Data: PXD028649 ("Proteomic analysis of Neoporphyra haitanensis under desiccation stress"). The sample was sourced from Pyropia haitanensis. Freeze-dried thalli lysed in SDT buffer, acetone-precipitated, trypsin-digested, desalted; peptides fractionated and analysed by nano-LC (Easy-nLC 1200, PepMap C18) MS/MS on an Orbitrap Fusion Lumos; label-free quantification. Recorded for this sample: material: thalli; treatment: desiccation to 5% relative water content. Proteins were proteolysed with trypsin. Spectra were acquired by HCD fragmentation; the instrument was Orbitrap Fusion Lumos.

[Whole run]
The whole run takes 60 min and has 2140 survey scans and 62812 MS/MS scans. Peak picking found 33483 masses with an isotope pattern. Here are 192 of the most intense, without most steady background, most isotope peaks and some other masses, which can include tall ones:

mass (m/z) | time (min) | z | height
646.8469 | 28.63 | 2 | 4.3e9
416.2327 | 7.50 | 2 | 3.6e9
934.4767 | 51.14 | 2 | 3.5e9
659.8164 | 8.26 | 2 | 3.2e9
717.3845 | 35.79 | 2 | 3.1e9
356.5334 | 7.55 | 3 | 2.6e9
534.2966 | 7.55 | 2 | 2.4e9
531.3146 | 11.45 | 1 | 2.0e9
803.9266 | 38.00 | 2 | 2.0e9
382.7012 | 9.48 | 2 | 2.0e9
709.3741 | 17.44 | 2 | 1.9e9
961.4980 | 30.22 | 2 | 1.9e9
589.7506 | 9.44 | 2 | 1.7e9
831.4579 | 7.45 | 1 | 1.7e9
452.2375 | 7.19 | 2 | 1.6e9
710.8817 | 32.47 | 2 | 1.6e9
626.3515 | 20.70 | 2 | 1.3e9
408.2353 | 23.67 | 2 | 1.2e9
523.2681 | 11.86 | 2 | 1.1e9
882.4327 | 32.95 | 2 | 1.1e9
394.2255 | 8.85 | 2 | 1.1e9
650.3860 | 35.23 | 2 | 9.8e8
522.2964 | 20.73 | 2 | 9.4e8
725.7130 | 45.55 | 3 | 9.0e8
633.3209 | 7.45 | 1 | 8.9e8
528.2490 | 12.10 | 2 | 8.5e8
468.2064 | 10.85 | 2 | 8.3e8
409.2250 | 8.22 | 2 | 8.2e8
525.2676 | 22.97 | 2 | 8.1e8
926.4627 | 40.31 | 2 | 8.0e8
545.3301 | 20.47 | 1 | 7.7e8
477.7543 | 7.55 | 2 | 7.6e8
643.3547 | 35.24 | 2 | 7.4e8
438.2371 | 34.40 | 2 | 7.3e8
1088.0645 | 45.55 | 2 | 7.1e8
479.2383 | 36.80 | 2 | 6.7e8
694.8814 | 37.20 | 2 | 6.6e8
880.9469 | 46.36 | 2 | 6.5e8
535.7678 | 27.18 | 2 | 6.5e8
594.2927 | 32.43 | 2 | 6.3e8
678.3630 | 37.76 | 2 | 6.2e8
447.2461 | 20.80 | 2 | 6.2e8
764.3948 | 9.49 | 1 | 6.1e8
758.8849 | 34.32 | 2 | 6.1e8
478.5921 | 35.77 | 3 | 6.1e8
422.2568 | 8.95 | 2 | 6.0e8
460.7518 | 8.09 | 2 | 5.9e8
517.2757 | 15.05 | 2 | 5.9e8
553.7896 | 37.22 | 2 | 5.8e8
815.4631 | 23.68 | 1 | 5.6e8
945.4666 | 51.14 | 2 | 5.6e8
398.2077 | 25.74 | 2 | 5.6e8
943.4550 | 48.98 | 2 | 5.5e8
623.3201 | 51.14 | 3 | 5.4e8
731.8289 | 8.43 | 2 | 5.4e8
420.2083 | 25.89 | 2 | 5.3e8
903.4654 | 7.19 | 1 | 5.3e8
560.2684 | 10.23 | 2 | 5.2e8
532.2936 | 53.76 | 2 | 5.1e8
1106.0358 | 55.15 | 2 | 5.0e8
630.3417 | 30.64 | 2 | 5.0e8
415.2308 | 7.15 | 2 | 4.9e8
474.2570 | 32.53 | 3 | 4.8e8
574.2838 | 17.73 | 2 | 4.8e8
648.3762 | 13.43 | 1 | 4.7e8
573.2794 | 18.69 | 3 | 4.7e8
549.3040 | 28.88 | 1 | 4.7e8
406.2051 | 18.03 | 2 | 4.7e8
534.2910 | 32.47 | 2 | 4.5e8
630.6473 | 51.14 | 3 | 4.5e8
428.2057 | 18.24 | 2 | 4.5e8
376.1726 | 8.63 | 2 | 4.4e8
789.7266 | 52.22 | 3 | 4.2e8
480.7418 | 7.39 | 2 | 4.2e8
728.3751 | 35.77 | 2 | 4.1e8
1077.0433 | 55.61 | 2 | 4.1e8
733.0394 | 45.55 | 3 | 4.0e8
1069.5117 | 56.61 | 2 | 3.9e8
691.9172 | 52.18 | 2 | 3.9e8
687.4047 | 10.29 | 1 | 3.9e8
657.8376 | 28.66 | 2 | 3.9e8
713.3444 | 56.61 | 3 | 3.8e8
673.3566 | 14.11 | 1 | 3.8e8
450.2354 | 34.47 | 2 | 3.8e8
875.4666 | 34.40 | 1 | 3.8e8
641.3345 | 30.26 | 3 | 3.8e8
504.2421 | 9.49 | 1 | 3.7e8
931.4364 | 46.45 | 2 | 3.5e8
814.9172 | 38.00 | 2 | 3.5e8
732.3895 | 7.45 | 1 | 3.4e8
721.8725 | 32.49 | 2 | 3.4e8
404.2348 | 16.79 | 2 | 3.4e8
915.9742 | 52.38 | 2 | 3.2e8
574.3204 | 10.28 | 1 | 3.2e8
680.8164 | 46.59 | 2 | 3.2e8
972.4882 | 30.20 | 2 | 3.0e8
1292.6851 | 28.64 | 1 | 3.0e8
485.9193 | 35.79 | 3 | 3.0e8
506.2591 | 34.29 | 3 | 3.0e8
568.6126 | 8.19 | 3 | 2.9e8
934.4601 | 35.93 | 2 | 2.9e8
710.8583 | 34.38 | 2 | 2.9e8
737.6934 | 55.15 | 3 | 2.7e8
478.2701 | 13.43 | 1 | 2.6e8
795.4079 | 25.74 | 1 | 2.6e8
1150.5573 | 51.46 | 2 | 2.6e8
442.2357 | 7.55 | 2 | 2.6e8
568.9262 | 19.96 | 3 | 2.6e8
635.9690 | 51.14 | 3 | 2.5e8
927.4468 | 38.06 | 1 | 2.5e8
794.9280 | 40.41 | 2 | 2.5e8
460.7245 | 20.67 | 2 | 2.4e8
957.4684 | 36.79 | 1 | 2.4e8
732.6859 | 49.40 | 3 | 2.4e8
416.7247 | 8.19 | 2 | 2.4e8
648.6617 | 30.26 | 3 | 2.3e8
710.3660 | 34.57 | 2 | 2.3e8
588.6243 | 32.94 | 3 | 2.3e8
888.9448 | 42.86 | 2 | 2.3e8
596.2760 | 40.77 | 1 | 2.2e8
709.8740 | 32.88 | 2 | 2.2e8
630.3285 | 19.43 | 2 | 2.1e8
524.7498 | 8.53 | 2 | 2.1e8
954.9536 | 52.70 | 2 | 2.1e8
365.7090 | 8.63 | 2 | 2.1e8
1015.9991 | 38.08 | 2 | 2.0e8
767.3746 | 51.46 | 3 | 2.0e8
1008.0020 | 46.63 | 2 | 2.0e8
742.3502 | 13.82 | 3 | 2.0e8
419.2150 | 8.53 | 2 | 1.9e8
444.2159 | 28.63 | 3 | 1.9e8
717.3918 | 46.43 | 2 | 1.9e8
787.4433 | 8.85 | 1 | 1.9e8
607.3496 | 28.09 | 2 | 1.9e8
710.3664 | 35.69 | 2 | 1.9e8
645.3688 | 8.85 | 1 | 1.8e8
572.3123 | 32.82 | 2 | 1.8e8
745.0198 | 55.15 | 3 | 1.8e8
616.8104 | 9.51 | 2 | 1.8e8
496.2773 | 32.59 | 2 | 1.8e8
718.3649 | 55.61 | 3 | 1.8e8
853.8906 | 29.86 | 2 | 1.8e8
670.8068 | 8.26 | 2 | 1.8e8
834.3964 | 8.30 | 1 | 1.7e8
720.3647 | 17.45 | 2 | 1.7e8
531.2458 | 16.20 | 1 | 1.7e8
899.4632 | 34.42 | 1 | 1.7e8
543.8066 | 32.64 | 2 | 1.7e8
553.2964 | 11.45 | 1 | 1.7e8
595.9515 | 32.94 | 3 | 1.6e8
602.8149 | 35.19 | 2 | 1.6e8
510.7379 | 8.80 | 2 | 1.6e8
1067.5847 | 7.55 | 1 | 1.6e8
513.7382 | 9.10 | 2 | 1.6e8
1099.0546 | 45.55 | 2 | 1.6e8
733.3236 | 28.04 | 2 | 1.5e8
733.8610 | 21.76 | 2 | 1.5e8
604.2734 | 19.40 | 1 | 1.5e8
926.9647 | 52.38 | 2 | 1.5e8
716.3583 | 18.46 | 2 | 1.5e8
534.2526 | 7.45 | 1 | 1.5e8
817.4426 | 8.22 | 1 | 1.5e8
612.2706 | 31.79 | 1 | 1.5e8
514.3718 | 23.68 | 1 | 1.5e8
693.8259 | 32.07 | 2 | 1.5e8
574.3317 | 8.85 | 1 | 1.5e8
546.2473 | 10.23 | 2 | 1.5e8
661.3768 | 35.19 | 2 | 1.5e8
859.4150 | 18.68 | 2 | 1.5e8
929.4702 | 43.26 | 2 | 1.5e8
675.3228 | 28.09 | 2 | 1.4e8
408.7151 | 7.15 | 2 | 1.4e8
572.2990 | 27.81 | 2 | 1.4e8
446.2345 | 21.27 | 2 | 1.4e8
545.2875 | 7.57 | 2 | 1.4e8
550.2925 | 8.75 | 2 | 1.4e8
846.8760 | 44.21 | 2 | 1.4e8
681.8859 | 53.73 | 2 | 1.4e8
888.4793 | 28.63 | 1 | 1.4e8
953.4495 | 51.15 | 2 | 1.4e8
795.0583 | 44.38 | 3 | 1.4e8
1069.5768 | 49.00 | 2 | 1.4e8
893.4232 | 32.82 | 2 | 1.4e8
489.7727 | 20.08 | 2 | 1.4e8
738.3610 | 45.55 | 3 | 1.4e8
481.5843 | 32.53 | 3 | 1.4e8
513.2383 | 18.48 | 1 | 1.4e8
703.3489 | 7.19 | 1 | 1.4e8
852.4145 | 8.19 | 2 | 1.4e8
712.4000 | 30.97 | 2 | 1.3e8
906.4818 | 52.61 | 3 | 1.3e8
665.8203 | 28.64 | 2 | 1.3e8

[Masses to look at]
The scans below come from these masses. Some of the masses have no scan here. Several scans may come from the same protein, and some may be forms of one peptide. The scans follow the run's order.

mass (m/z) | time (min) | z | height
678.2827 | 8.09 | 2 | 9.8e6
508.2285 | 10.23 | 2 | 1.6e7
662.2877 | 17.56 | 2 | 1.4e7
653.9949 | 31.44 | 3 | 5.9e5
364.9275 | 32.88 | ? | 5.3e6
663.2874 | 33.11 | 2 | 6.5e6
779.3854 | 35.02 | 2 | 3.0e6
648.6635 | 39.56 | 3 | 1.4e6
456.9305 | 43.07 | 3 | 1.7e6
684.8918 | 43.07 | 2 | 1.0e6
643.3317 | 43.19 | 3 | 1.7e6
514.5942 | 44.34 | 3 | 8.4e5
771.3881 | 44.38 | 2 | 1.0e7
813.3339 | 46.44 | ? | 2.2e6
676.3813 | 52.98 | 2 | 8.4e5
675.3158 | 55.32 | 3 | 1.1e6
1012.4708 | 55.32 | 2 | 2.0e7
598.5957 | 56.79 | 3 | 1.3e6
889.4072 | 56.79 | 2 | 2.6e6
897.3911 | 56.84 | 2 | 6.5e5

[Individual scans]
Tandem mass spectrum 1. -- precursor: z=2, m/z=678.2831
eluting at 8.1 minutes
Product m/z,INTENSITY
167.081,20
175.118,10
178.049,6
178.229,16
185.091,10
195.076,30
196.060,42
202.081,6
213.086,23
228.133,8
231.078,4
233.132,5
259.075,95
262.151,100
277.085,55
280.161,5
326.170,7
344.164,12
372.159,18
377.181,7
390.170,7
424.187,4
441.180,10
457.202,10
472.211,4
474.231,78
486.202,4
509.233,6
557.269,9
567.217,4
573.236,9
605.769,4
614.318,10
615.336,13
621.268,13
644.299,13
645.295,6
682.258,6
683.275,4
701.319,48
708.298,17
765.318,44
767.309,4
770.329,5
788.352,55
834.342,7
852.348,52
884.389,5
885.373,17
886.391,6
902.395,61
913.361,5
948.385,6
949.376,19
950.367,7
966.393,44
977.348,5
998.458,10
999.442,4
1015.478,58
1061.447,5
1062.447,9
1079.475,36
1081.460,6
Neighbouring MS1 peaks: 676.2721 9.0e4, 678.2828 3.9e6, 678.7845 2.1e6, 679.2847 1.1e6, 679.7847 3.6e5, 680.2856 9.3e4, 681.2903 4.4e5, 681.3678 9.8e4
Fragment matches:
- 262.151: y2
- 259.075: b2-H2O
- 474.231: y4
- 902.395: y9-CH4SO
- 1015.478: y10-CH4SO
- 788.352: y8-CH4SO
- 277.085: b2
- 852.348: y8
- 701.319: y7-CH4SO
- 765.318: y7
- 966.393: y9
- 1079.475: y10
- 213.086: b2-CH4SO
- 949.376: y9-NH3
- 372.159: b3-H2O
- 708.298: y6
- 621.268: y5
- 644.299: y6-CH4SO
- 457.202: y4-NH3
- 175.118: y1
- 1062.447: y10-NH3
- 573.236: b5-H2O
- 557.269: y5-CH4SO
- 228.133: internal LN
- 326.170: b3-CH4SO
- 390.170: b3
- 377.181: y3
- 834.342: y8-H2O
- 948.385: y9-H2O
- 202.081: internal NS
- 486.202: b4-H2O
Candidates:
1) EM(+15.99)LNSGSM(+15.99)PDSR - 99%

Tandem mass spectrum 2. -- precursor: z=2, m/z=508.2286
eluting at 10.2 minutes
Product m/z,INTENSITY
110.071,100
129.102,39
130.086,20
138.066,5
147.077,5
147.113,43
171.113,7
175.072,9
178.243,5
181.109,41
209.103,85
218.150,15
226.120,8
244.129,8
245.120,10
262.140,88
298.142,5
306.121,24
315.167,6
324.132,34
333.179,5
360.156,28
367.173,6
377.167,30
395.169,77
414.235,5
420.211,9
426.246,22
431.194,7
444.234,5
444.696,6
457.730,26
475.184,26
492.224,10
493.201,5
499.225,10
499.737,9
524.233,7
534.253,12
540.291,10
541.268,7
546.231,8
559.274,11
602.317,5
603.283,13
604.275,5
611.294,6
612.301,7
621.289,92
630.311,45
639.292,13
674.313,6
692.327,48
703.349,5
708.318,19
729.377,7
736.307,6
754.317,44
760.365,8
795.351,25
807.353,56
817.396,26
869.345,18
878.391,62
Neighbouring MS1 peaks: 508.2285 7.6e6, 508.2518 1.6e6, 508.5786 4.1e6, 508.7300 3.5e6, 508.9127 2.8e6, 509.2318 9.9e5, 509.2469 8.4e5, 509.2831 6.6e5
Fragment matches:
- 110.071: H immonium
- 621.289: y5
- 262.140: y2
- 209.103: b2
- 395.169: b4
- 878.391: y8
- 807.353: y7
- 692.327: y6
- 754.317: b7
- 147.113: y1
- 181.109: a2
- 129.102: y1-H2O
- 324.132: b3
- 377.167: y3
- 360.156: internal PFD
- 475.184: internal PFDD
- 306.121: b3-H2O
- 130.086: y1-NH3
- 869.345: b8
- 639.292: b6
- 603.283: y5-H2O
- 499.225: prec-H2O^2
- 492.224: b5
- 244.129: y2-H2O
- 524.233: y4
- 431.194: internal DAPF
- 611.294: a6
- 736.307: b7-H2O
- 367.173: a4
- 674.313: y6-H2O
Candidates:
1) HADAPFDDK - 99%

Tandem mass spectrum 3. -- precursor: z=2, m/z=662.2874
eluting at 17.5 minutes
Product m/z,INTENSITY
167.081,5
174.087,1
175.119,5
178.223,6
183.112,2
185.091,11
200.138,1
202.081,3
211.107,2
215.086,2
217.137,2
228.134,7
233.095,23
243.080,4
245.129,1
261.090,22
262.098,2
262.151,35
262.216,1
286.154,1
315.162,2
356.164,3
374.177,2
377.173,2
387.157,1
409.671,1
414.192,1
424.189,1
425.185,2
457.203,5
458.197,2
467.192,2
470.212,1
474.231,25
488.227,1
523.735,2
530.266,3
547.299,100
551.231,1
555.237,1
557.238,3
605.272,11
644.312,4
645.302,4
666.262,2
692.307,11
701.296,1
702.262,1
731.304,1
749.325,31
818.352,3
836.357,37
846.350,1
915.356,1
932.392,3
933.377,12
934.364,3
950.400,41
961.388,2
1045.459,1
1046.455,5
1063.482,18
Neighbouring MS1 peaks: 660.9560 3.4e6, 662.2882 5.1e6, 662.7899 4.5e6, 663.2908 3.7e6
Compared with scan 1, the neutral mass is about 31.99 Da lighter. Recurring here: that scan's y1, y2, y3 and y4.
Fragment matches:
- 950.400: y9
- 836.357: y8
- 262.151: y2
- 749.325: y7
- 474.231: y4
- 233.095: a2
- 261.090: b2
- 1063.482: y10
- 933.377: y9-NH3
- 692.307: y6
- 605.272: y5
- 228.134: internal LN
- 175.119: y1
- 1046.455: y10-NH3
- 457.203: y4-NH3
- 243.080: b2-H2O
- 932.392: y9-H2O
- 818.352: y8-H2O
- 557.238: b5-H2O
- 202.081: internal NS
- 356.164: b3-H2O
- 377.173: y3
- 374.177: b3
- 467.192: y9-NH3^2
- 523.735: y10-NH3^2
- 470.212: b4-H2O
- 701.296: b7-H2O
- 200.138: internal LN-CO
- 174.087: internal NS-CO
Candidates:
1) EMLNSGSMPDSR - 99%

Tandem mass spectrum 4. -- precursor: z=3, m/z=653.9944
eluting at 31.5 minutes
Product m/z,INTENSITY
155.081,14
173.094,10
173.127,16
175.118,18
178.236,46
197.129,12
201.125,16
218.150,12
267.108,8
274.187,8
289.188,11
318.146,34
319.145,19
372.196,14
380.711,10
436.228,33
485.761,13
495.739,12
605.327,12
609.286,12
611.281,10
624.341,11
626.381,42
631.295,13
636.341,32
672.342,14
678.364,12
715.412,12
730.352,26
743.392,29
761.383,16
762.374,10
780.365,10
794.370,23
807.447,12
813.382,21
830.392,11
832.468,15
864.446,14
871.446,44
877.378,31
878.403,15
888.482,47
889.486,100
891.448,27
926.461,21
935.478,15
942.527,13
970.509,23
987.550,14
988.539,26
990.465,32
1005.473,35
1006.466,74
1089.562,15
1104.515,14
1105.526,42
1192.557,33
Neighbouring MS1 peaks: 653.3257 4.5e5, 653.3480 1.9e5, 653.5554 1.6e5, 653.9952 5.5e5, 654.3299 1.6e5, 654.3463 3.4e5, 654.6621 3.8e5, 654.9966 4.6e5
Fragment matches:
- 871.446: b8
- 436.228: b8^2
- 990.465: y8
- 877.378: y7
- 743.392: b7
- 730.352: y6
- 970.509: b9
- 813.382: y7-CH4SO
- 926.461: y8-CH4SO
- 201.125: y2-NH3
- 372.196: b7^2
- 672.342: b6
- 485.761: b9^2
- 942.527: a9
- 495.739: y8^2
- 609.286: y10^2
- 807.447: b8-CH4SO
- 218.150: y2
- 289.188: y3
Candidates:
1) VM(+15.99)RPATAQVLM(+15.99)DYYAAK - 99%

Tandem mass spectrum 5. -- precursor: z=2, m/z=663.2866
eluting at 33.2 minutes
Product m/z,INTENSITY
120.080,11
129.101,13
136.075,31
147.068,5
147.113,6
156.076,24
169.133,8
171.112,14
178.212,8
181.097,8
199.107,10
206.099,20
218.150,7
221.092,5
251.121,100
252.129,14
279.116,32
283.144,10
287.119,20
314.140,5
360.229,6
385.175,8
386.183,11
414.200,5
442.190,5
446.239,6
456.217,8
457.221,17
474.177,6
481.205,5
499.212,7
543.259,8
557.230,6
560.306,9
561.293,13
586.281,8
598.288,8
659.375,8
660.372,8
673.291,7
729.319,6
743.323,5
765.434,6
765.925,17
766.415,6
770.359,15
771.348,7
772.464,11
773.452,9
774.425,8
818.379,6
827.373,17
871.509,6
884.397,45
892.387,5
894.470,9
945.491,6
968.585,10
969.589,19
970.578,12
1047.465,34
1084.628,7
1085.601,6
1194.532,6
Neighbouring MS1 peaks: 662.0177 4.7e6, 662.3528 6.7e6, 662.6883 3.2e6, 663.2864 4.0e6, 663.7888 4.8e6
Fragment matches:
- 251.121: a2
- 884.397: y9
- 1047.465: y10
- 279.116: b2
- 136.075: Y immonium
- 156.076: y1
- 287.119: y2
- 827.373: y8
- 457.221: y4
- 770.359: y7
- 171.112: internal AV
- 386.183: y3
- 120.080: F immonium
- 385.175: internal PSEA
- 673.291: y6
- 1194.532: y11
- 221.092: internal YG
Candidates:
1) MFYGGPSEAVMH - 99%

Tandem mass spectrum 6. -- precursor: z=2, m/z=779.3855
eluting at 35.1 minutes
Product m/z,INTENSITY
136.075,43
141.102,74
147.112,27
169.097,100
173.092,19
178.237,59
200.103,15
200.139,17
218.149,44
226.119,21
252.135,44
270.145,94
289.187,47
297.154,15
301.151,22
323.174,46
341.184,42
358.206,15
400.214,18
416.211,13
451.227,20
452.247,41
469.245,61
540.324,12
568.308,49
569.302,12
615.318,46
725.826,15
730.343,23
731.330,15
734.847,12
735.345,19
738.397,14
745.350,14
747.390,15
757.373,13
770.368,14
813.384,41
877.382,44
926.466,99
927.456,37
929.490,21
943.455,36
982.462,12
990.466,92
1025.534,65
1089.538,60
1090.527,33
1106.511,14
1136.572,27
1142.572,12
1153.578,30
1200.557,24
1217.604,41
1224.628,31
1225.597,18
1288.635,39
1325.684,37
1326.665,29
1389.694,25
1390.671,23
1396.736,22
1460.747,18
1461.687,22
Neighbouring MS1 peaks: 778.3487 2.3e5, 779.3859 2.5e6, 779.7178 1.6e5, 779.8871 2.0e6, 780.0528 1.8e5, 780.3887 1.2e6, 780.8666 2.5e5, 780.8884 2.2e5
Against scan 4, the neutral mass is about 402.20 Da lighter. Recurring here: that scan's y2, y3, y6, y7 and y8. Shifted by that mass: that scan's b6 to 270.145 (b3 here), b7 to 341.184 (b4 here), b8 to 469.245 (b5 here), b9 to 568.308 (b6 here).
Fragment matches:
- 169.097: b2
- 926.466: y8-CH4SO
- 270.145: b3
- 990.466: y8
- 141.102: a2
- 1025.534: y9-CH4SO
- 469.245: b5
- 1089.538: y9
- 568.308: b6
- 289.187: y3
- 323.174: b4-H2O
- 615.318: y5
- 877.382: y7
- 218.149: y2
- 252.135: b3-H2O
- 136.075: Y immonium
- 341.184: b4
- 813.384: y7-CH4SO
- 452.247: y4
- 1217.604: y10
- 1288.635: y11
- 1325.684: y12-CH4SO
- 943.455: b9
- 1224.628: y11-CH4SO
- 147.112: y1
- 1389.694: y12
- 1200.557: y10-NH3
- 730.343: y6
- 301.151: internal TAQ
- 451.227: b5-H2O
- 173.092: internal AT
- 200.139: y2-H2O
- 747.390: prec-CH4SO^2
- 200.103: internal AQ
- 1106.511: b10
- 770.368: prec-H2O^2
Candidates:
1) PATAQVLM(+15.99)DYYAAK - 99%

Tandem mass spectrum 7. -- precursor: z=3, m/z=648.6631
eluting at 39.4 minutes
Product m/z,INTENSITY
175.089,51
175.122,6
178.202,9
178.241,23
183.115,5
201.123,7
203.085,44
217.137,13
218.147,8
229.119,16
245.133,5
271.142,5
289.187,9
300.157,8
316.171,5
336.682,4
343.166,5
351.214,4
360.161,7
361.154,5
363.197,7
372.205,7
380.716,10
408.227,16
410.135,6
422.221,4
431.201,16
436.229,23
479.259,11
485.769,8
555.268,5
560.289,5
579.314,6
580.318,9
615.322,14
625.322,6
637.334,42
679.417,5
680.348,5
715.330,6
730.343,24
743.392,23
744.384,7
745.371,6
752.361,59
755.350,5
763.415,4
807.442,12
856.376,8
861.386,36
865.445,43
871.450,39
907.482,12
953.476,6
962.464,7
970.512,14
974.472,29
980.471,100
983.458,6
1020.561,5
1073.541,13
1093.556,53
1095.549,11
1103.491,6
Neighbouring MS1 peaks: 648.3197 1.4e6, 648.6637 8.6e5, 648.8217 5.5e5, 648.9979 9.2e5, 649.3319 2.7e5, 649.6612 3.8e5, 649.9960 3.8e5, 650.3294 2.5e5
Compared with scan 4, the neutral mass is about 15.99 Da lighter. The peaks in common include scan 4's b7^2, b8, b8^2, b9, b9^2, y2, y3 and y6. Shifted by that mass: scan 4's y7 to 861.386, y8 to 974.472.
Fragment matches:
- 871.450: b8
- 861.386: y7
- 974.472: y8
- 730.343: y6
- 436.229: b8^2
- 743.392: b7
- 431.201: y7^2
- 970.512: b9
- 615.322: y5
- 1073.541: y9
- 289.187: y3
- 485.769: b9^2
- 218.147: y2
- 201.123: y2-NH3
- 363.197: b7-H2O^2
- 360.161: internal LMD
- 372.205: b7^2
- 953.476: b9-NH3
- 183.115: b2-CH4SO
- 336.682: b6^2
Candidates:
1) VM(+15.99)RPATAQVLMDYYAAK - 99%

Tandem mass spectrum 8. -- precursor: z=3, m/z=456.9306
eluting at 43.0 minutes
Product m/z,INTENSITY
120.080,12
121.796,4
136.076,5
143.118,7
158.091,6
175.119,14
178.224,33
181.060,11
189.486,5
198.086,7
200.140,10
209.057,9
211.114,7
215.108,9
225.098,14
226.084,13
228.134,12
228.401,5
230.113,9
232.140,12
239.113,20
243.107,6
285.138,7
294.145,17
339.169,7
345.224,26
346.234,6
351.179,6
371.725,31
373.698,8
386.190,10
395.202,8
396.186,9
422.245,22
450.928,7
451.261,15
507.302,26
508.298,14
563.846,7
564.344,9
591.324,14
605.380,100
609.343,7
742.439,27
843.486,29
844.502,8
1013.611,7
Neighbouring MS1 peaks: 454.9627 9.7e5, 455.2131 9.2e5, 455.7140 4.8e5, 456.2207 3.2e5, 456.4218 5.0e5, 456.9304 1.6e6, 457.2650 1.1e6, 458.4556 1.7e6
Fragment matches:
- 605.380: y5
- 371.725: y6^2
- 843.486: y7
- 742.439: y6
- 507.302: y9^2
- 345.224: y3
- 422.245: y7^2
- 239.113: internal TH
- 451.261: prec-NH3^3
- 508.298: b5-H2O
- 225.098: b2-H2O
- 175.119: y1
- 226.084: b2-NH3
- 228.134: internal NL
- 120.080: F immonium
- 232.140: y2
- 200.140: internal NL-CO
- 564.344: y10^2 M+1
- 396.186: b4-NH3
- 395.202: b4-H2O
- 373.698: b7-H2O^2
- 339.169: b3-NH3
- 450.928: prec-H2O^3
- 609.343: b6-H2O
- 563.846: y10^2
- 285.138: internal HF
- 243.107: b2
- 158.091: y1-NH3
Candidates:
1) QNLGITHFIIGR - 99%

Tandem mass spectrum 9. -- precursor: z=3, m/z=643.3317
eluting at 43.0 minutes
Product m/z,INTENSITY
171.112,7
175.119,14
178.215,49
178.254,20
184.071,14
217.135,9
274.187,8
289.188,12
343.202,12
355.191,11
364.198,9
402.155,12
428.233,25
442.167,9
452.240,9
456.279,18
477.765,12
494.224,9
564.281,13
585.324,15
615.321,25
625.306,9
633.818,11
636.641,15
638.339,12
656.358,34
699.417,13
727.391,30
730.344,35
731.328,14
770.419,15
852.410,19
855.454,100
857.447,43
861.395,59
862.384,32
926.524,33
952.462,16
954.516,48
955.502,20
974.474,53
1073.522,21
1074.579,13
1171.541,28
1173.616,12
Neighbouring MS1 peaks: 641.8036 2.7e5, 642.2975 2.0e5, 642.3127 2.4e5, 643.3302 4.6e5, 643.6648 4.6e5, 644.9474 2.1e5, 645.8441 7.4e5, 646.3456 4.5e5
Relative to scan 7, the neutral mass is about 15.99 Da lighter. Recurring here: that scan's y3, y5, y6, y7, y8 and y9. Shifted by that mass, divided by the ion's charge: that scan's b7 to 727.391, b7^2 to 364.198, b8 to 855.454, b8^2 to 428.233, b9 to 954.516.
Fragment matches:
- 855.454: b8
- 861.395: y7
- 974.474: y8
- 954.516: b9
- 730.344: y6
- 656.358: b6
- 926.524: a9
- 727.391: b7
- 428.233: b8^2
- 615.321: y5
- 1073.522: y9
- 477.765: b9^2
- 638.339: b6-H2O
- 289.188: y3
- 355.191: b7-H2O^2
- 364.198: b7^2
Candidates:
1) VMRPATAQVLMDYYAAK - 99%

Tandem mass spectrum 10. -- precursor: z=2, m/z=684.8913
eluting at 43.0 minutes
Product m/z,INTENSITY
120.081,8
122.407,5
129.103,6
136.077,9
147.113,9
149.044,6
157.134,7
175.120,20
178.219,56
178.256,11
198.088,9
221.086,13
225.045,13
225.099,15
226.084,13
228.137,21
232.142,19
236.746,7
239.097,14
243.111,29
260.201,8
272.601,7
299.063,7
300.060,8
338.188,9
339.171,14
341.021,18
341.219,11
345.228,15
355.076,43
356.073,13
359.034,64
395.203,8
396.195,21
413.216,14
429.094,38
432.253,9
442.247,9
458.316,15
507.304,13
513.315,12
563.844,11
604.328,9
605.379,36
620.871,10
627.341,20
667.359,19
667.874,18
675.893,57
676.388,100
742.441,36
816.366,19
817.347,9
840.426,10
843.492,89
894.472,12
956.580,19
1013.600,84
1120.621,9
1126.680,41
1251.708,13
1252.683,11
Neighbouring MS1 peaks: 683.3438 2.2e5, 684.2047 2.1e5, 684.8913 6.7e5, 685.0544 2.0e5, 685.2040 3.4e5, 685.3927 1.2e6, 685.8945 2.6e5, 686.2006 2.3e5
The same neutral mass as scan 8, in a different charge state and at about the same time. Recurring here: that scan's y1, y2, y3, y5, y6, y7, y9^2 and y10^2.
Fragment matches:
- 676.388: prec-NH3^2
- 843.492: y7
- 1013.600: y9
- 675.893: prec-H2O^2
- 1126.680: y10
- 605.379: y5
- 742.441: y6
- 243.111: b2
- 228.137: internal NL
- 396.195: b4-NH3
- 175.120: y1
- 956.580: y8
- 232.142: y2
- 225.099: b2-H2O
- 345.228: y3
- 458.316: y4
- 413.216: b4
- 339.171: b3-NH3
- 226.084: b2-NH3
- 507.304: y9^2
- 563.844: y10^2
- 620.871: y11^2
- 1120.621: b10-NH3
- 338.188: b3-H2O
- 120.081: F immonium
- 395.203: b4-H2O
Candidates:
1) QNLGITHFIIGR - 99%

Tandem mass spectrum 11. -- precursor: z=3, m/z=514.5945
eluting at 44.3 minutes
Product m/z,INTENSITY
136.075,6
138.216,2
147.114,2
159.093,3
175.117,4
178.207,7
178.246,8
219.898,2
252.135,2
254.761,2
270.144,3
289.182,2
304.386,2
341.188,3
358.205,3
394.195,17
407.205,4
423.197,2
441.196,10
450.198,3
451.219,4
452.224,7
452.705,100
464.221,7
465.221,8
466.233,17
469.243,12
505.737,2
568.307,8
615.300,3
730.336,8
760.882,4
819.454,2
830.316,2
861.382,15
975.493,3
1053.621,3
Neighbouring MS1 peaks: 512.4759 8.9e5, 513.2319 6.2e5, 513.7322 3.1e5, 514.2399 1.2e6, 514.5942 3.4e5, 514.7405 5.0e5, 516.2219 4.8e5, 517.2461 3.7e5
Compared with scan 6, the neutral mass is about 15.99 Da lighter. Shared peaks include scan 6's b3, b4, b5, b6, y1, y3 and y6. Moved by the same mass: that scan's y7 to 861.382.
Fragment matches:
- 861.382: y7
- 469.243: b5
- 730.336: y6
- 568.307: b6
- 136.075: Y immonium
- 270.144: b3
- 341.188: b4
- 289.182: y3
- 147.114: y1
- 252.135: b3-H2O
Candidates:
1) PATAQVLMDYYAAK - 99%

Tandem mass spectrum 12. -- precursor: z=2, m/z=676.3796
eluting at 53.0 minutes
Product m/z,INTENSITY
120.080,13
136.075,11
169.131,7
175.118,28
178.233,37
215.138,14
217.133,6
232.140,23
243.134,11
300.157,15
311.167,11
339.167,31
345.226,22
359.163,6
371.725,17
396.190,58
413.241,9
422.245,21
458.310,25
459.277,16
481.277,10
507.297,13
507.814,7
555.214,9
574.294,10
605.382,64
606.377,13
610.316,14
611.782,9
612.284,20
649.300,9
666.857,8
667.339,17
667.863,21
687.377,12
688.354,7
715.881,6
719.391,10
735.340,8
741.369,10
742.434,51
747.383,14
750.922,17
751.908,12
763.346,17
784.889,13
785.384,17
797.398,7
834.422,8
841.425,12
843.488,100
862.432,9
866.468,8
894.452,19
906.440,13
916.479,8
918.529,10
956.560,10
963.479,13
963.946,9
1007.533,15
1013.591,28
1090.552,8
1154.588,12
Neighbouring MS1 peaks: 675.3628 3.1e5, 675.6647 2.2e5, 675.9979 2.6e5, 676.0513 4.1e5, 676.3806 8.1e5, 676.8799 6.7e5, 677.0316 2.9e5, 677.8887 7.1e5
Against scan 10, the neutral mass is about 17.02 Da lighter. Shared peaks include that scan's y3, y4, y5, y6, y7, y8, y9 and y9^2. Moved by the same mass: that scan's b4 to 396.190.
Fragment matches:
- 843.488: y7
- 605.382: y5
- 396.190: b4
- 742.434: y6
- 339.167: b3
- 175.118: y1
- 1013.591: y9
- 458.310: y4
- 232.140: y2
- 345.226: y3
- 422.245: y7^2
- 667.863: prec-NH3^2
- 894.452: b8
- 371.725: y6^2
- 1007.533: b9
- 747.383: b7
- 215.138: internal IT
- 610.316: b6
- 507.297: y9^2
- 120.080: F immonium
- 311.167: a3
- 956.560: y8
- 413.241: y7-H2O^2
Candidates:
1) (-17.03)-QNLGITHFIIGR - 99%

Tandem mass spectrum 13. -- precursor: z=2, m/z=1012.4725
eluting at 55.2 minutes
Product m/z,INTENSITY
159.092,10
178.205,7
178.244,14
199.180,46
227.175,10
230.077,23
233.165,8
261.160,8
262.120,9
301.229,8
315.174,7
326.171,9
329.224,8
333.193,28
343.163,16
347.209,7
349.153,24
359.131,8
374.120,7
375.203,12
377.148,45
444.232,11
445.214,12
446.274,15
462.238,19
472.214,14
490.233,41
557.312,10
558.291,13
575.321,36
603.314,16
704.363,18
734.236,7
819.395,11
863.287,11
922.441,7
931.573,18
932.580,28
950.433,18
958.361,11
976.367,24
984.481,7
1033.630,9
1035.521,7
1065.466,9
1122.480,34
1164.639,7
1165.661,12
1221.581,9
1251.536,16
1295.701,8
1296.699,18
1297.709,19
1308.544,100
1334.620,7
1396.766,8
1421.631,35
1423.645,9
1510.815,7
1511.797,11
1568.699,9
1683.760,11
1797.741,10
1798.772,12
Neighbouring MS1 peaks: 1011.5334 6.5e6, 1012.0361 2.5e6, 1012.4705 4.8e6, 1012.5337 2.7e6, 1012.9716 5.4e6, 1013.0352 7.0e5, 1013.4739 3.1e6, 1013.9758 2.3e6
Fragment matches:
- 1308.544: y11
- 199.180: a2
- 377.148: internal DGGF
- 575.321: y4
- 1421.631: y12
- 1122.480: y9
- 333.193: y2
- 230.077: internal DGG
- 704.363: y5
- 950.433: y7
- 603.314: b6
- 343.163: internal IDGG
- 1251.536: y10
- 446.274: y3
- 558.291: y4-NH3
- 375.203: internal GGFI
- 819.395: y6
- 159.092: W immonium
- 227.175: b2
- 557.312: y4-H2O
- 262.120: internal GGF
- 1065.466: y8
- 1568.699: y13
- 233.165: internal FI-CO
- 261.160: internal FI
- 374.120: internal DEE
Candidates:
1) LIDGGFIGEGDMDEELWK - 99%

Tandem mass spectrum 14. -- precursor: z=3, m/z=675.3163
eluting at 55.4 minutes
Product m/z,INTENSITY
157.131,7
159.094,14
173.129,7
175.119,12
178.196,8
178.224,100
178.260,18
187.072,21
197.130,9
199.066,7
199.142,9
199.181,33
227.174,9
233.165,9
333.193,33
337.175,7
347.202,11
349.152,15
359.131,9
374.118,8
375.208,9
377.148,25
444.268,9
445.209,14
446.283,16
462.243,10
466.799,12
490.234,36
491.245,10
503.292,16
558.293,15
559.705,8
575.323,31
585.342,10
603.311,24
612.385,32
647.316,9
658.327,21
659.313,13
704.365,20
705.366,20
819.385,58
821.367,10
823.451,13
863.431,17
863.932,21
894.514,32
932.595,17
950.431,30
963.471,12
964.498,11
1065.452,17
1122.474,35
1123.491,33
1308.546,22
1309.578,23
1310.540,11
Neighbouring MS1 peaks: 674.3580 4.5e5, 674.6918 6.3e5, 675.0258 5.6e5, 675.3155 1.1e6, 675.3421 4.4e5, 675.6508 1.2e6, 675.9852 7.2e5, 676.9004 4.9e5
Same neutral mass as scan 13, in a different charge state and at about the same time. Recurring here: scan 13's y3, y4, y5, y6, y7, y8, y9 and y11.
Fragment matches:
- 819.385: y6
- 1122.474: y9
- 333.193: y2
- 199.181: a2
- 575.323: y4
- 950.431: y7
- 377.148: internal DGGF
- 603.311: b6
- 1308.546: y11
- 704.365: y5
- 1065.452: y8
- 446.283: y3
- 558.293: y4-NH3
- 159.094: W immonium
- 227.174: b2
- 374.118: internal DEE
Candidates:
1) LIDGGFIGEGDMDEELWK - 99%

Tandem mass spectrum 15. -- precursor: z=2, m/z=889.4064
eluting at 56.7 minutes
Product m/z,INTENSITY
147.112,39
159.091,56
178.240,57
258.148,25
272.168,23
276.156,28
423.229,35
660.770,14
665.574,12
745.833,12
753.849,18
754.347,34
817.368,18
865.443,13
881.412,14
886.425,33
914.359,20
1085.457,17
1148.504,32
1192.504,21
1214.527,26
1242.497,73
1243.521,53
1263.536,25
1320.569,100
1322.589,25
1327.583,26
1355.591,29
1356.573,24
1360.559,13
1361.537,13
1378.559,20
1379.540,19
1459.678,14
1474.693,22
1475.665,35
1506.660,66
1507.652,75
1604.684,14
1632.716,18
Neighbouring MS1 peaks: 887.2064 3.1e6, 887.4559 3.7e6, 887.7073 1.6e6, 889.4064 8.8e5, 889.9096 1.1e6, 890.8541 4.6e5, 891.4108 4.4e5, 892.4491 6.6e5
Fragment matches:
- 1320.569: y11
- 1507.652: y12 M+1
- 1242.497: b11
- 1506.660: y12
- 159.091: W immonium
- 147.112: y1
- 423.229: y3
- 886.425: y7
- 1148.504: y9
- 1355.591: b12
- 276.156: y2
- 1327.583: a12
- 1263.536: y10
- 258.148: y2-H2O
Candidates:
1) SAIWGDFDAQEIFEK with a sodium ion in place of a proton (+21.982 Da) (unlocalised) - 90%

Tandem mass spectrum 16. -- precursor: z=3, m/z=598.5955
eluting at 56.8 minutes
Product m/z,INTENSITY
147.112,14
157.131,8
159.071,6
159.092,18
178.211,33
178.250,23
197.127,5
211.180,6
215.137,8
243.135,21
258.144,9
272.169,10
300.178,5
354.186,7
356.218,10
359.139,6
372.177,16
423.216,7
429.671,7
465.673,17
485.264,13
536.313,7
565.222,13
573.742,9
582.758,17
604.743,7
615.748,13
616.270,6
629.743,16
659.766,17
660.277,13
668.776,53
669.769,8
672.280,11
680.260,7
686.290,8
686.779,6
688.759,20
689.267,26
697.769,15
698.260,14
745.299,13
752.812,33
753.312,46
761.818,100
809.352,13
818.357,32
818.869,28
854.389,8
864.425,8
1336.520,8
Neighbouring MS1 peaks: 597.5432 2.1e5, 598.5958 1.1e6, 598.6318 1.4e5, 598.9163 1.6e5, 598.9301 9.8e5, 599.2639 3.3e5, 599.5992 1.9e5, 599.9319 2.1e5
Fragment matches:
- 761.818: y12^2
- 668.776: y11^2
- 753.312: y12-NH3^2
- 752.812: y12-H2O^2
- 818.357: y13^2
- 243.135: internal EI
- 159.092: W immonium
- 582.758: y9^2
- 659.766: y11-H2O^2
- 147.112: y1
- 809.352: y13-H2O^2
- 258.144: y2-H2O
- 573.742: y9-H2O^2
- 1336.520: y11
- 423.216: y3
- 536.313: y4
- 359.139: internal WGD
Candidates:
1) SAIWGDFDAQEIFEK and a calcium ion in place of two protons (+37.947 Da), position not fixed by the fragments - 90%

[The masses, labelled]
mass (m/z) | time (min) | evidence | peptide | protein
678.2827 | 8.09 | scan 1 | EM(+15.99)LNSGSM(+15.99)PDSR | atps
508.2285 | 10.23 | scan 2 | HADAPFDDK | atps
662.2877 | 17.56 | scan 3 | EMLNSGSMPDSR | atps
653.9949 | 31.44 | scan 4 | VM(+15.99)RPATAQVLM(+15.99)DYYAAK | atps
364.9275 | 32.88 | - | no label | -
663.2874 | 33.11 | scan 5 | MFYGGPSEAVMH | atps
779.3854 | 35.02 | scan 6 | PATAQVLM(+15.99)DYYAAK | atps
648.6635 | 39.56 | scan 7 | VM(+15.99)RPATAQVLMDYYAAK | atps
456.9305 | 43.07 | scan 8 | QNLGITHFIIGR | atps
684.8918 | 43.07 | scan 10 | QNLGITHFIIGR | atps
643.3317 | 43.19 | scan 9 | VMRPATAQVLMDYYAAK | atps
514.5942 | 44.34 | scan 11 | PATAQVLMDYYAAK | atps
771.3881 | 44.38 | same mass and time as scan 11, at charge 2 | PATAQVLMDYYAAK | atps
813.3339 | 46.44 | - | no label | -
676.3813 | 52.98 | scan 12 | (-17.03)-QNLGITHFIIGR | atps
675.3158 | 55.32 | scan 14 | LIDGGFIGEGDMDEELWK | atps
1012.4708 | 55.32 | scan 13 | LIDGGFIGEGDMDEELWK | atps
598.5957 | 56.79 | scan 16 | SAIWGDFDAQEIFEK with a calcium ion in place of two protons (+37.947 Da); the site is not settled | atps
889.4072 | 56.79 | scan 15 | SAIWGDFDAQEIFEK and a sodium ion in place of a proton (+21.982 Da), position not fixed by the fragments | atps
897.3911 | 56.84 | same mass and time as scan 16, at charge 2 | SAIWGDFDAQEIFEK and a calcium ion in place of two protons (+37.947 Da), position not fixed by the fragments | atps

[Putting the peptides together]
- Scans 1, 2, 3, 4, 5, 6, 7, 8, 9, 10, 11, 12, 13, 14, 15 and 16: 8 peptides of Sulfate adenylyltransferase (atps, Q60FC6, Pyropia yezoensis). These scans cover residues 253-270, 289-300, 305-316, 318-341 and 386-414 of its 420 residues.